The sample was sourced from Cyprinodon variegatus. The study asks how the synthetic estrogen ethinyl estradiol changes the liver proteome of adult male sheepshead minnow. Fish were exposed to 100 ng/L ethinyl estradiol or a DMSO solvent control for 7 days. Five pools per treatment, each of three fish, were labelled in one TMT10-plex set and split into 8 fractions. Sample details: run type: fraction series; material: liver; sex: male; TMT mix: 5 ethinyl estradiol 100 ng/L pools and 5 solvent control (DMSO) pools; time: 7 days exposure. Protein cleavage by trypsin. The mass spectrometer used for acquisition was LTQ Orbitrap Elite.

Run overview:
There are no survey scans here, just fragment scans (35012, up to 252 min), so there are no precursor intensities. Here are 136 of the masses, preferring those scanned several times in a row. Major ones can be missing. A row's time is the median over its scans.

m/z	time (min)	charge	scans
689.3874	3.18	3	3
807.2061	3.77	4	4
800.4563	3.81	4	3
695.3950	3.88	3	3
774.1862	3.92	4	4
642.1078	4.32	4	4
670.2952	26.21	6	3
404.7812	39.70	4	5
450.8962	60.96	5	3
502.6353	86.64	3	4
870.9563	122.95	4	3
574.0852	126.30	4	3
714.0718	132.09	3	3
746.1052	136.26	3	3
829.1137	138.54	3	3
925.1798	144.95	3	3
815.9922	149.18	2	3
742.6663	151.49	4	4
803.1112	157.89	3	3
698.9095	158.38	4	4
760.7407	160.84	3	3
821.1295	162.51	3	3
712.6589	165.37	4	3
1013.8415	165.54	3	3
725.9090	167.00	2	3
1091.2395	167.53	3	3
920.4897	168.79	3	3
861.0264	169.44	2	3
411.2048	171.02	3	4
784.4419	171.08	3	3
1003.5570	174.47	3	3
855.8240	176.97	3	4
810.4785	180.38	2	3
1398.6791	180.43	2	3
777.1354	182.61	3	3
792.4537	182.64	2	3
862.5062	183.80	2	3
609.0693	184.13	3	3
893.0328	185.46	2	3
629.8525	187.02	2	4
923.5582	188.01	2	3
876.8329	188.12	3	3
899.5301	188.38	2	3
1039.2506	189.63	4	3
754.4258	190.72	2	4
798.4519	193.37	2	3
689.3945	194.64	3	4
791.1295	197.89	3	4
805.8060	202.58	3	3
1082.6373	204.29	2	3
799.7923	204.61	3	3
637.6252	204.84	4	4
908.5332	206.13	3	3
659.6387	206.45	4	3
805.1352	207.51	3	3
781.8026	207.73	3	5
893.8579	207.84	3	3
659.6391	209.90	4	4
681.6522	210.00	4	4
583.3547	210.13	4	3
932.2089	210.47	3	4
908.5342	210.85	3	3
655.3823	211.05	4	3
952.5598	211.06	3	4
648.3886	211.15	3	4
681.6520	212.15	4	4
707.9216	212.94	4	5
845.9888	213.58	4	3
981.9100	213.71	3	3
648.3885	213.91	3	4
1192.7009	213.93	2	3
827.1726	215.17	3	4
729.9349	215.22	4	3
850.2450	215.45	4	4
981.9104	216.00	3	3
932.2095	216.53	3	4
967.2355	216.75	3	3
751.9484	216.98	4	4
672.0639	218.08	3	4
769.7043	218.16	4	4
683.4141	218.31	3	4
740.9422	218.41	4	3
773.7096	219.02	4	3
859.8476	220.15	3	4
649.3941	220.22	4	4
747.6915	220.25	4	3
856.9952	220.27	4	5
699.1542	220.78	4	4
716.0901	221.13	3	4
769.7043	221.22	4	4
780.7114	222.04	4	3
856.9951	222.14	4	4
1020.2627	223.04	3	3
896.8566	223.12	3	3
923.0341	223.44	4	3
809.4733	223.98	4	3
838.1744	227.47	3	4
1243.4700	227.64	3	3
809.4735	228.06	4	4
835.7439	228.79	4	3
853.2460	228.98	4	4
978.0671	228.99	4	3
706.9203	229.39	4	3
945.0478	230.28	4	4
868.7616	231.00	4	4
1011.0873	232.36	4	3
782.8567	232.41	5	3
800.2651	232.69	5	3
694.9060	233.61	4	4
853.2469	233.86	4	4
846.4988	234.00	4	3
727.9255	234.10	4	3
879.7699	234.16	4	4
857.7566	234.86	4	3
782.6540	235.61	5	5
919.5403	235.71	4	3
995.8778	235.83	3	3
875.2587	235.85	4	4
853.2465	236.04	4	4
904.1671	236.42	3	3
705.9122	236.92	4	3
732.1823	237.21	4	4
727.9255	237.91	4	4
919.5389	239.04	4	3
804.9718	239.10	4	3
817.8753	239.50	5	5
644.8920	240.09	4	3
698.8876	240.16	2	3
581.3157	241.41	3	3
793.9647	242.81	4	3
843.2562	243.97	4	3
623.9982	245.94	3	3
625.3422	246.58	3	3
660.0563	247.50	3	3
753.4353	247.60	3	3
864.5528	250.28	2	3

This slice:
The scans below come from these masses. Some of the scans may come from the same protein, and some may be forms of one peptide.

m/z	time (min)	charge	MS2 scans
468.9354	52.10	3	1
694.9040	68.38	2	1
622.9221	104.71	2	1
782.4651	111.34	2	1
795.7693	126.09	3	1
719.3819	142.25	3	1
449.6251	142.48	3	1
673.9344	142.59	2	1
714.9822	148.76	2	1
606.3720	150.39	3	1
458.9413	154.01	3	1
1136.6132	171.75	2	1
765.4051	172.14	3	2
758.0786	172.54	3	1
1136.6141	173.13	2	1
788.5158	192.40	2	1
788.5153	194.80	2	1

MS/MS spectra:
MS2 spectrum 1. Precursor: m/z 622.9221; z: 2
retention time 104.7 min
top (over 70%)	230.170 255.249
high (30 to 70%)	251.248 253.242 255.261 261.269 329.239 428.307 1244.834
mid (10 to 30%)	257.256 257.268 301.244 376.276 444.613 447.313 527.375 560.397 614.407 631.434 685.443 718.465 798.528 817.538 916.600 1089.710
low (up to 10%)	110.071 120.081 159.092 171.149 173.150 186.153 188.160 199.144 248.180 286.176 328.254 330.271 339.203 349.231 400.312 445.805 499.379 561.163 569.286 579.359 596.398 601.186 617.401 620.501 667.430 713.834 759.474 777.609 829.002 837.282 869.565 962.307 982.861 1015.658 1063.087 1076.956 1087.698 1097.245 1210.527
Possible peptides:
- (+229.16)-VVVSALAK(+229.16): near certain
Protein: Hemoglobin subunit epsilon 1 (A0A3Q2D152) (or a close relative)
Peaks accounted for: intact tag 230.17, b1 329.24, parent 1244.83, b2 428.31, a1 301.24, y5 718.47, y2 447.31, y1 376.28, b3 527.38, b4 614.41, b5 685.44, y7 916.60, b6 798.53, y6 817.54, y4 631.43, y3 560.40, a2 400.31, b7 869.57, a3 499.38, b5-18 667.43, int(VVS) 286.18, b4-18 596.40

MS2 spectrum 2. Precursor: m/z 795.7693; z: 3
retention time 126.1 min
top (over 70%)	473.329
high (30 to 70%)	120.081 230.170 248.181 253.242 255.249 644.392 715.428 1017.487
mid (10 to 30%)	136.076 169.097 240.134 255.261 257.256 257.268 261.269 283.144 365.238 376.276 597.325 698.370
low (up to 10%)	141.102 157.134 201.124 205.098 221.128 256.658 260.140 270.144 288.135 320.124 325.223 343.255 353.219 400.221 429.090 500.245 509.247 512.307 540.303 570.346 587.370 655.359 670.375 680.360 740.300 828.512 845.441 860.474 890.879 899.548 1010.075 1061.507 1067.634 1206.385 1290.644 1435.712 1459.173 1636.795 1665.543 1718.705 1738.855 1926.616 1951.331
Possible peptides:
- (+229.16)-YFGTFGDLSTPAAIAGNPK(+229.16): near certain
Protein: Hemoglobin subunit epsilon 1 (A0A3Q2D152) (or a close relative)
Peaks accounted for: y2 473.33, imm(F) 120.08, intact tag 230.17, b7 1017.49, y5 715.43, y4 644.39, int(PAA) 240.13, imm(Y) 136.08, a1 365.24, int(PA) 169.10, b4 698.37, b3 597.33, y1 376.28, y3 587.37, int(FGD) 320.12, b2 540.30, y9 1067.63, y6 828.51, int(PA-28) 141.10, b4-18 680.36, a4 670.38, int(FG) 205.10, y3-17 570.35, int(PAAI) 353.22, int(LS) 201.12, y7 899.55, int(TPA) 270.14, a2 512.31, b5 845.44

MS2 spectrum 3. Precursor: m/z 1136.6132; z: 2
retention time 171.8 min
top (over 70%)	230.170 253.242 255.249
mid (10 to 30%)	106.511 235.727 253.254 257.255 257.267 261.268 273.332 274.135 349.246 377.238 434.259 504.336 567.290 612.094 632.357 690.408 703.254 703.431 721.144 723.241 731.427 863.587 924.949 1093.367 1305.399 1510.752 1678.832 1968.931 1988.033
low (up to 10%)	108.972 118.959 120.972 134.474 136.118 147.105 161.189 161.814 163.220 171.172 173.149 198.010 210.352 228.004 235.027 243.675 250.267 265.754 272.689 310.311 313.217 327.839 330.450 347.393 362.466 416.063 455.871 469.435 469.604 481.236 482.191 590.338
Possible peptides:
- (+229.16)-FGPTVFTAGFQEAWQK(+229.16): very likely
Protein: Hemoglobin subunit epsilon 1 (A0A3Q2D152) (or a close relative)
Peaks accounted for: intact tag 230.17, b1 377.24, b2 434.26, y3 690.41, b5 731.43, a1 349.25, b4 632.36, a5 703.43, y2 504.34

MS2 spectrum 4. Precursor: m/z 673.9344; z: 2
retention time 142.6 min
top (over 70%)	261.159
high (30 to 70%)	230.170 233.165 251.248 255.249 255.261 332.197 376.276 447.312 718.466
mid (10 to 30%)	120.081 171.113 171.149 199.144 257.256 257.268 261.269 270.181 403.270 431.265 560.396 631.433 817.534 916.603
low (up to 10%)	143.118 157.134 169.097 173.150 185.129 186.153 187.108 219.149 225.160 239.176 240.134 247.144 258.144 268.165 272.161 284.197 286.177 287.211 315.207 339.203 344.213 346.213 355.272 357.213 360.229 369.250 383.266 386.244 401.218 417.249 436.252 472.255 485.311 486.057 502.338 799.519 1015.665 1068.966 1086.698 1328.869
Relative to scan 1, the neutral mass is about 102.02 Da heavier. The peaks in common include that scan's y1, y2, y3, y4, y5, y6 and y7. Shifted by that mass: scan 1's b1 to 431.27 (b4 here).
Possible peptides:
- FLAVVVSALAK(+229.16): near certain
Protein: Hemoglobin subunit epsilon 1 (A0A3Q2D152) (or a close relative)
Peaks accounted for: b2 261.16, b3 332.20, a2 233.17, y5 718.47, y2 447.31, intact tag 230.17, y1 376.28, imm(F) 120.08, y6 817.53, y3 560.40, y4 631.43, int(AV) 171.11, y7 916.60, int(VV) 199.14, b4 431.27, int(AVV) 270.18, a4 403.27, int(VV-28) 171.15, int(LAV) 284.20, int(AV-28) 143.12, int(LA) 185.13, int(VSA-18) 240.13, int(VSA) 258.14, int(VVS) 286.18, int(SAL) 272.16, int(VVS-18) 268.17, int(VS-18) 169.10, int(VVSA) 357.21, y9 1086.70, y8 1015.67, int(LAVV) 383.27, int(VS) 187.11, int(AVVV) 369.25, y6-18 799.52, int(LA-28) 157.13

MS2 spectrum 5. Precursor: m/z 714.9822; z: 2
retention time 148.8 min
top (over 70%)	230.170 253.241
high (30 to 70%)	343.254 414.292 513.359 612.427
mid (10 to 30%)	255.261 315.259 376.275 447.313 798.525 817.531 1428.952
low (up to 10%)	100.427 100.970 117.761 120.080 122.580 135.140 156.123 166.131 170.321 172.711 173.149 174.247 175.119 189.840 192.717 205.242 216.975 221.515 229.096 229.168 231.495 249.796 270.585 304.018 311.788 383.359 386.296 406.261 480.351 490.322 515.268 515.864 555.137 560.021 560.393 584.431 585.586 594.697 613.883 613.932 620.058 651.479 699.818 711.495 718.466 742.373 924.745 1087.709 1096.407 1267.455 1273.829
Compared with scan 4, this peptide measures about 82.10 Da heavier. The peaks in common include that scan's y1, y2, y3, y5 and y6. Moved by the same mass: that scan's b2 to 343.25 (b1 here), b3 to 414.29 (b2 here), b4 to 513.36 (b3 here).
Possible peptides:
- (+229.16)-LAVVVSALAK(+229.16): near certain
Protein: Hemoglobin subunit epsilon 1 (A0A3Q2D152) (or a close relative)
Peaks accounted for: intact tag 230.17, b2 414.29, b3 513.36, b4 612.43, b1 343.25, parent 1428.95, a1 315.26, y2 447.31, y6 817.53, y1 376.28, b6 798.53, y5 718.47, b5 711.50, a2 386.30, y3 560.39, a4 584.43

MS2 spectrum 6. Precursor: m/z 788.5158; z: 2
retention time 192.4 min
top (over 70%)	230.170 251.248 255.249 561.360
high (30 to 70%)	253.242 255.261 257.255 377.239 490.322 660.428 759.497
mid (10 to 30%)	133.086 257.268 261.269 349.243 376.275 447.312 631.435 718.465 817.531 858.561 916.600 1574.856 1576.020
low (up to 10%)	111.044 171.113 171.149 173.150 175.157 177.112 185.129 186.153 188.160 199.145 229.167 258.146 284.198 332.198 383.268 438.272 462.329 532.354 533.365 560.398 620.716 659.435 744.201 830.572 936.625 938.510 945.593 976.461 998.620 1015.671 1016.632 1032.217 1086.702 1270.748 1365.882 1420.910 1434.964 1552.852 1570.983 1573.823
Relative to scan 4, the neutral mass is about 229.16 Da heavier. Shared peaks include scan 4's y2, y3, y4, y5, y6, y7, y8 and y9. Moved by the same mass: that scan's b2 to 490.32, b3 to 561.36, b4 to 660.43.
Possible peptides:
- (+229.16)-FLAVVVSALAK(+229.16): near certain
Protein: Hemoglobin subunit epsilon 1 (A0A3Q2D152) (or a close relative)
Peaks accounted for: intact tag 230.17, b3 561.36, b1 377.24, b4 660.43, b2 490.32, b5 759.50, a1 349.24, parent 1576.02, y5 718.47, y2 447.31, y1 376.28, y7 916.60, y4 631.44, b6 858.56, y6 817.53, y3 560.40, a2 462.33, a3 533.37, b7 945.59, y8 1015.67, b8-18 998.62, y9 1086.70, int(VV) 199.15, b8 1016.63, int(LA) 185.13, a6 830.57, int(VSA) 258.15, int(LAV) 284.20, int(LAVV) 383.27, int(VV-28) 171.15, int(AV) 171.11

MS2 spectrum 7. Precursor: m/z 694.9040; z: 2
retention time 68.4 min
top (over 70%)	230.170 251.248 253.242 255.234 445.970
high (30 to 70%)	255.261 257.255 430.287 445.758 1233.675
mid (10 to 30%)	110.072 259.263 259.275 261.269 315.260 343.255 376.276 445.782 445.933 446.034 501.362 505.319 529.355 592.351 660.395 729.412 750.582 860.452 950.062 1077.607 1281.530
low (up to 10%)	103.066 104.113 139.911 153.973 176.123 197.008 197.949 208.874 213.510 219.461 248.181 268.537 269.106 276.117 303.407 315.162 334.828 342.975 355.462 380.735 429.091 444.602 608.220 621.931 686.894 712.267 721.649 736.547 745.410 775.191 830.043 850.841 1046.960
Possible peptides:
- (+229.16)-LSVMHSEK(+229.16): near certain
Protein: Hemoglobin subunit epsilon 1 (A0A3Q2D152) (or a close relative)
Peaks accounted for: intact tag 230.17, b2 430.29, b3 529.36, b4 660.40, a1 315.26, y4 729.41, y3 592.35, a3 501.36, b1 343.26, imm(H) 110.07, y5 860.45, y2 505.32, y1 376.28

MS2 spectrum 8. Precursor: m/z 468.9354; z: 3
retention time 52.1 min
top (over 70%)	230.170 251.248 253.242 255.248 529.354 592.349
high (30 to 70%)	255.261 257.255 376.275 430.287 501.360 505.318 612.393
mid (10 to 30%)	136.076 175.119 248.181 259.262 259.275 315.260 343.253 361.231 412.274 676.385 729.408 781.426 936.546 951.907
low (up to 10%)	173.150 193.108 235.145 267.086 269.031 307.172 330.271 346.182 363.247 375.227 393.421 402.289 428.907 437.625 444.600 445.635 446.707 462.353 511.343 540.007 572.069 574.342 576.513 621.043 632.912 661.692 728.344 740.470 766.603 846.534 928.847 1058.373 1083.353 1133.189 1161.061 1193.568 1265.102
Compared with scan 7, this peptide measures about 15.99 Da heavier. Recurring here: scan 7's b1, b2, b3, y1, y2, y3 and y4. Moved by the same mass: that scan's b4 to 676.39.
Possible peptides:
- (+229.16)-LSVM(+15.99)HSEK(+229.16): near certain
Protein: Hemoglobin subunit epsilon 1 (A0A3Q2D152) (or a close relative)
Peaks accounted for: y3 592.35, intact tag 230.17, b3 529.35, b2 430.29, b4-64 612.39, a3 501.36, y2 505.32, y1 376.28, b1 343.25, b4 676.39, b2-18 412.27, y4 729.41, a1 315.26, b3-18 511.34, a2 402.29, y3-18 574.34

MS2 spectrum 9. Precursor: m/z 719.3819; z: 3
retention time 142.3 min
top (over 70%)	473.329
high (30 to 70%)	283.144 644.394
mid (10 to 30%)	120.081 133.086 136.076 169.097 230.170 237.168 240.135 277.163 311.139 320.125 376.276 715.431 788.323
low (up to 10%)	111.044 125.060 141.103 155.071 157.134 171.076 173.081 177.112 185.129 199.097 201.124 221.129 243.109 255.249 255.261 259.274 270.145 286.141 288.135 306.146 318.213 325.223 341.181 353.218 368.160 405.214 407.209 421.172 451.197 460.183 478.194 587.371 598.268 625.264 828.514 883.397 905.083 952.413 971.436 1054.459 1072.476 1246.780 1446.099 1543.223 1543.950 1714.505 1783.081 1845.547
Relative to scan 2, this peptide measures about 229.16 Da lighter. The peaks in common include scan 2's y1, y2, y3, y4, y5 and y6. Moved by the same mass: that scan's b2 to 311.14, b3 to 368.16, b7 to 788.32.
Possible peptides:
- YFGTFGDLSTPAAIAGNPK(+229.16): near certain
Protein: Hemoglobin subunit epsilon 1 (A0A3Q2D152) (or a close relative)
Peaks accounted for: y2 473.33, y4 644.39, a2 283.14, imm(Y) 136.08, y5 715.43, int(PAA) 240.14, intact tag 230.17, int(PA) 169.10, y1 376.28, imm(F) 120.08, y2^2+ 237.17, int(FGD) 320.13, b2 311.14, b7 788.32, int(PA-28) 141.10, int(FGT-18) 288.14, y3 587.37, int(AI-28) 157.13, int(AI) 185.13, b3 368.16, b5-18 598.27, int(GDL) 286.14, int(FGT) 306.15, y6 828.51, int(LS) 201.12, int(TPAA) 341.18, b4-18 451.20, int(TFGD) 421.17, int(TPA) 270.15, int(PAAI) 353.22, int(AGN) 243.11, b8-18 883.40

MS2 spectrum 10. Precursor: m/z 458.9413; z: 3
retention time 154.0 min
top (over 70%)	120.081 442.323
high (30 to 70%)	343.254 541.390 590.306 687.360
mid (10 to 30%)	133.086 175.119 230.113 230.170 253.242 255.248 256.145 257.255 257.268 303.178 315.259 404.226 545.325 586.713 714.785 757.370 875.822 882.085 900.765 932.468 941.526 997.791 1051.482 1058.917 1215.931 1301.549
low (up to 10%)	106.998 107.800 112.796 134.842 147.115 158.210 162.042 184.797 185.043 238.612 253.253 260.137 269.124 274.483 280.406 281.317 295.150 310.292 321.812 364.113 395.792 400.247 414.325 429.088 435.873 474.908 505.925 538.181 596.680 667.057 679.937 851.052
Possible peptides:
- (+229.16)-LVVFPWTQR: near certain
Protein: Hemoglobin subunit epsilon 1 (A0A3Q2D152) (or a close relative)
Peaks accounted for: imm(F) 120.08, b2 442.32, b1 343.25, b3 541.39, y4 590.31, y5 687.36, a1 315.26, intact tag 230.17, y3 404.23, y1 175.12, y2 303.18, int(TQ) 230.11, a2 414.33

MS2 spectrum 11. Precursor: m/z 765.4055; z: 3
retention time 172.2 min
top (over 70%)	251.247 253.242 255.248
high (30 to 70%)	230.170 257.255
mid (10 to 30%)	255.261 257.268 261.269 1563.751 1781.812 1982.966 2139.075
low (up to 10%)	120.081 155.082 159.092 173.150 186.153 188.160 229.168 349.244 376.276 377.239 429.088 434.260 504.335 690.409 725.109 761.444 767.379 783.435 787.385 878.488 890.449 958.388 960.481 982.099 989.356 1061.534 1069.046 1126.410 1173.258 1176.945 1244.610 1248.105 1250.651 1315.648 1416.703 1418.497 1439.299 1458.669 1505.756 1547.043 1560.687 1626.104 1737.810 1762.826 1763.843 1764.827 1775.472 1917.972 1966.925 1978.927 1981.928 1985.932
Possible peptides:
- (+229.16)-FGPTVFTAGFQEAWQK(+229.16) and a sodium ion in place of a proton (+21.982 Da), position not fixed by the fragments: toss-up
Protein: Hemoglobin subunit epsilon 1 (A0A3Q2D152) (or a close relative), if the peptide is right
Peaks accounted for: intact tag 230.17, y11 1563.75, imm(F) 120.08, y15 1917.97, y1 376.28, b1 377.24, a1 349.24, b2 434.26, imm(W) 159.09, y2 504.34, y10 1416.70, y9 1315.65, y8 1244.61, y3 690.41, y4 761.44, b6 878.49

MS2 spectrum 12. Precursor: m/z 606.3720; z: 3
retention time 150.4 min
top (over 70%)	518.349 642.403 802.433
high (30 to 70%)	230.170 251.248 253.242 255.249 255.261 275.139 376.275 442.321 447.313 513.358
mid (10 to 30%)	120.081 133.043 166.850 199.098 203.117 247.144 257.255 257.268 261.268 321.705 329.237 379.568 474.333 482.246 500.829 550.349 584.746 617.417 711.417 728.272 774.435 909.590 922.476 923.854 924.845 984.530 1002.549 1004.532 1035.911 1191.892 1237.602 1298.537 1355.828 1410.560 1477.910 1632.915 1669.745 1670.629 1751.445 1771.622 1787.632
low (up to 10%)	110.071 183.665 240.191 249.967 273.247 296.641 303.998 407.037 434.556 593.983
Possible peptides:
- (+229.16)-VLAEC(+57.02)ISVVVAAK(+229.16): near certain
Protein: Hemoglobin subunit epsilon 1 (A0A3Q2D152) (or a close relative)
Peaks accounted for: b4 642.40, b5 802.43, y3 518.35, y1 376.28, intact tag 230.17, y2 447.31, b3 513.36, b2 442.32, y4 617.42, imm(C(cam)) 133.04, b1 329.24, a5 774.44, b7-18 984.53, b7 1002.55

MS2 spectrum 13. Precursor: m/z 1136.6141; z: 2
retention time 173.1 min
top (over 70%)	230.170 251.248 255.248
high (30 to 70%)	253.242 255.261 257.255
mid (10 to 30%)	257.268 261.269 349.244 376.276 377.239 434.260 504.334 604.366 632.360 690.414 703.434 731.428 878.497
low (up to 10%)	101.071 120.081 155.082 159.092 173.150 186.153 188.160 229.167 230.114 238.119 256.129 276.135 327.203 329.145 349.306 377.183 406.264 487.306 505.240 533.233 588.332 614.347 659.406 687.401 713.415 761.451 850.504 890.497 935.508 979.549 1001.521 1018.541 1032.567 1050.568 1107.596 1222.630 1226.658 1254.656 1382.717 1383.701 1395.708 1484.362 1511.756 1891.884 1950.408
The same precursor as scan 3. Recurring here: scan 3's b1, b2, b4, b5, y2 and y3.
Possible peptides:
- (+229.16)-FGPTVFTAGFQEAWQK(+229.16): near certain
Protein: Hemoglobin subunit epsilon 1 (A0A3Q2D152) (or a close relative)
Peaks accounted for: intact tag 230.17, b4 632.36, b5 731.43, a1 349.24, y1 376.28, b1 377.24, b2 434.26, a5 703.43, y2 504.33, b6 878.50, y3 690.41, a4 604.37, y4 761.45, b9 1107.60, imm(F) 120.08, b7 979.55, imm(W) 159.09, y8 1222.63, int(GPT) 256.13, y6 1018.54, a6 850.50, y5 890.50, y2-17 487.31, b10 1254.66, b4-18 614.35, int(AGF) 276.14, b8 1050.57, int(TAG) 230.11, int(GPT-18) 238.12, int(QEA) 329.15, b12 1511.76, a2 406.26, b11 1382.72, b5-18 713.42, y6-17 1001.52, int(FTAG) 377.18, b8-18 1032.57, imm(Q) 101.07

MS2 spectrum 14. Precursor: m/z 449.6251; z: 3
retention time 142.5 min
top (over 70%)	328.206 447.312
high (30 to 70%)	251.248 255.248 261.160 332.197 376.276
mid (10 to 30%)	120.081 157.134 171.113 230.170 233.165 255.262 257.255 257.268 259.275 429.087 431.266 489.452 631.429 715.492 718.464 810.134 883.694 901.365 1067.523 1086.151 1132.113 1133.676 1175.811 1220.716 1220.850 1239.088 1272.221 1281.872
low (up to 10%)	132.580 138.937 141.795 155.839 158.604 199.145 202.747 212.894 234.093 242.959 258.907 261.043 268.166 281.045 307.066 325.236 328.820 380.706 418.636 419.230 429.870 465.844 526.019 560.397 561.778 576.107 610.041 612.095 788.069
The same neutral mass as scan 4, at another charge and at about the same time. Recurring here: that scan's b2, b3, b4, y1, y2, y3, y4 and y5.
Possible peptides:
- FLAVVVSALAK(+229.16): near certain
Protein: Hemoglobin subunit epsilon 1 (A0A3Q2D152) (or a close relative)
Peaks accounted for: y2 447.31, y1 376.28, b3 332.20, b2 261.16, b4 431.27, imm(F) 120.08, a2 233.17, intact tag 230.17, y5 718.46, y4 631.43, y3 560.40

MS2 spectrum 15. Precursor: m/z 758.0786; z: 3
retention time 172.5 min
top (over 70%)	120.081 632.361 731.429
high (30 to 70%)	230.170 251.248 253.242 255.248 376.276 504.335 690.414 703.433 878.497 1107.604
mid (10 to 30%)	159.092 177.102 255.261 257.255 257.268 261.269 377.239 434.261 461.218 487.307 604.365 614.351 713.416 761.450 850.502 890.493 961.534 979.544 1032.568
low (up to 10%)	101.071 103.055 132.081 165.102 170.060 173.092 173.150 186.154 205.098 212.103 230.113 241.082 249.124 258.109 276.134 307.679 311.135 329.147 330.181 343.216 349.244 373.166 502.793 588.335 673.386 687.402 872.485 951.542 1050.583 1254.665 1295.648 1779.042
The same neutral mass as scan 13, in a different charge state. Shared peaks include scan 13's b8, b9, b10, y1, y2, y3, y4 and y5.
Possible peptides:
- (+229.16)-FGPTVFTAGFQEAWQK(+229.16): near certain
Protein: Hemoglobin subunit epsilon 1 (A0A3Q2D152) (or a close relative)
Peaks accounted for: b5 731.43, imm(F) 120.08, b4 632.36, y2 504.34, y1 376.28, a5 703.43, intact tag 230.17, b9 1107.60, y3 690.41, b6 878.50, imm(W) 159.09, b7 979.54, y4 761.45, b7-18 961.53, b4-18 614.35, b2 434.26, b5-18 713.42, a4 604.37, b1 377.24, y5 890.49, int(GF-28) 177.10, y2-17 487.31, b8-18 1032.57, a6 850.50, int(QE) 258.11, b8 1050.58, imm(Q) 101.07, b10 1254.67, int(TA) 173.09, int(FQ) 276.13, int(TAG) 230.11, int(GF) 205.10, a1 349.24, int(QEA) 329.15, int(FT) 249.12, y3-17 673.39, int(QEA-18) 311.14, int(TAG-18) 212.10, y5-18 872.49

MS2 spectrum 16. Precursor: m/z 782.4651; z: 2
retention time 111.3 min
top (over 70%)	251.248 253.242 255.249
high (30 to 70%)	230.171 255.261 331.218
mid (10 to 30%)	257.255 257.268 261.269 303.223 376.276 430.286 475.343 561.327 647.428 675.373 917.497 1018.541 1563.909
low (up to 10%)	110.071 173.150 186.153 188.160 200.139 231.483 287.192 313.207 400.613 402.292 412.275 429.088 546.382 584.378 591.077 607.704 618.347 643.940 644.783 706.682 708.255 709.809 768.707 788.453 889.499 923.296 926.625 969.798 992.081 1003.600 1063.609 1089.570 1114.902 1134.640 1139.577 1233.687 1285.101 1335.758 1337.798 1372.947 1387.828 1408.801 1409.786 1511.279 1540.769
Possible peptides:
- (+229.16)-TVMGGLETAVK(+229.16): near certain
Protein: Hemoglobin subunit epsilon 1 (A0A3Q2D152) (or a close relative)
Peaks accounted for: intact tag 230.17, b1 331.22, b2 430.29, y1 376.28, a1 303.22, b5 675.37, parent 1563.91, b3 561.33, b8 1018.54, y2 475.34, y4 647.43, b7 917.50, y8 1003.60, b6 788.45, y3 546.38, a2 402.29, b4 618.35, b9 1089.57, y9 1134.64, a7 889.50, b2-18 412.28

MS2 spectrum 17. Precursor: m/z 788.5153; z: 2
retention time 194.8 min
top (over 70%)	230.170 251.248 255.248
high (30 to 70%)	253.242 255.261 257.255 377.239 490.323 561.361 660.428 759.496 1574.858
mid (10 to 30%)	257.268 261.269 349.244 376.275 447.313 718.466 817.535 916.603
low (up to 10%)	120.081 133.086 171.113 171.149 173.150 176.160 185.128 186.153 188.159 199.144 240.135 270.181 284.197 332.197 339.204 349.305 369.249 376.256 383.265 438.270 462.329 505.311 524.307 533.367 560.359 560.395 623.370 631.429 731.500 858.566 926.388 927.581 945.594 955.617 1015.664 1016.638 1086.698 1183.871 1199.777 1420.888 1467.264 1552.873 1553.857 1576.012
Same precursor as scan 6, but 2 min later. Recurring here: scan 6's y2, y3, y4, y5, y6, y7, y8 and y9.
Possible peptides:
- (+229.16)-FLAVVVSALAK(+229.16): near certain
Protein: Hemoglobin subunit epsilon 1 (A0A3Q2D152) (or a close relative)
Peaks accounted for: intact tag 230.17, b3 561.36, b1 377.24, b4 660.43, b2 490.32, b5 759.50, a1 349.24, y1 376.28, y5 718.47, y2 447.31, y7 916.60, y6 817.54, y4 631.43, b7 945.59, y3 560.40, b6 858.57, a2 462.33, a3 533.37, y9 1086.70, int(LAV) 284.20, y8 1015.66, a5 731.50, b8 1016.64, int(LA) 185.13, b7-18 927.58, int(AVV) 270.18, int(LAVV) 383.27, int(VV) 199.14, int(VV-28) 171.15, int(AV) 171.11, imm(F) 120.08, int(AVVV) 369.25

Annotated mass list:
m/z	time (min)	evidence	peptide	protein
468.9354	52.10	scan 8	(+229.16)-LSVM(+15.99)HSEK(+229.16)	Hemoglobin subunit epsilon 1 (A0A3Q2D152) (or a close relative)
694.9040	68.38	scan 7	(+229.16)-LSVMHSEK(+229.16)	Hemoglobin subunit epsilon 1 (A0A3Q2D152) (or a close relative)
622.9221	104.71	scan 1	(+229.16)-VVVSALAK(+229.16)	Hemoglobin subunit epsilon 1 (A0A3Q2D152) (or a close relative)
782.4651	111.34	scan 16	(+229.16)-TVMGGLETAVK(+229.16)	Hemoglobin subunit epsilon 1 (A0A3Q2D152) (or a close relative)
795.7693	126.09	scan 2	(+229.16)-YFGTFGDLSTPAAIAGNPK(+229.16)	Hemoglobin subunit epsilon 1 (A0A3Q2D152) (or a close relative)
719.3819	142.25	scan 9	YFGTFGDLSTPAAIAGNPK(+229.16)	Hemoglobin subunit epsilon 1 (A0A3Q2D152) (or a close relative)
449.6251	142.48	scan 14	FLAVVVSALAK(+229.16)	Hemoglobin subunit epsilon 1 (A0A3Q2D152) (or a close relative)
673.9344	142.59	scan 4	FLAVVVSALAK(+229.16)	Hemoglobin subunit epsilon 1 (A0A3Q2D152) (or a close relative)
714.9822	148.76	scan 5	(+229.16)-LAVVVSALAK(+229.16)	Hemoglobin subunit epsilon 1 (A0A3Q2D152) (or a close relative)
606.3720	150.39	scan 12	(+229.16)-VLAEC(+57.02)ISVVVAAK(+229.16)	Hemoglobin subunit epsilon 1 (A0A3Q2D152) (or a close relative)
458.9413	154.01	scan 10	(+229.16)-LVVFPWTQR	Hemoglobin subunit epsilon 1 (A0A3Q2D152) (or a close relative)
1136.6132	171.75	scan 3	(+229.16)-FGPTVFTAGFQEAWQK(+229.16)	Hemoglobin subunit epsilon 1 (A0A3Q2D152) (or a close relative)
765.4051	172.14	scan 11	(+229.16)-FGPTVFTAGFQEAWQK(+229.16) + a sodium ion in place of a proton (+21.982 Da) (site open) (only a guess)	Hemoglobin subunit epsilon 1 (A0A3Q2D152) (or a close relative), if the peptide is right
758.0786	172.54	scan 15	(+229.16)-FGPTVFTAGFQEAWQK(+229.16)	Hemoglobin subunit epsilon 1 (A0A3Q2D152) (or a close relative)
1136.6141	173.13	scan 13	(+229.16)-FGPTVFTAGFQEAWQK(+229.16)	Hemoglobin subunit epsilon 1 (A0A3Q2D152) (or a close relative)
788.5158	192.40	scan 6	(+229.16)-FLAVVVSALAK(+229.16)	Hemoglobin subunit epsilon 1 (A0A3Q2D152) (or a close relative)
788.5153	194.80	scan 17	(+229.16)-FLAVVVSALAK(+229.16)	Hemoglobin subunit epsilon 1 (A0A3Q2D152) (or a close relative)

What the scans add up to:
- Scans 1, 2, 3, 4, 5, 6, 7, 8, 9, 10, 12, 13, 14, 15, 16 and 17: 9 peptides of Hemoglobin subunit epsilon 1 (A0A3Q2D152). These scans cover residues 33-60, 67-77, 89-96 and 106-145 of its 148 residues. Scan 11 may belong here too.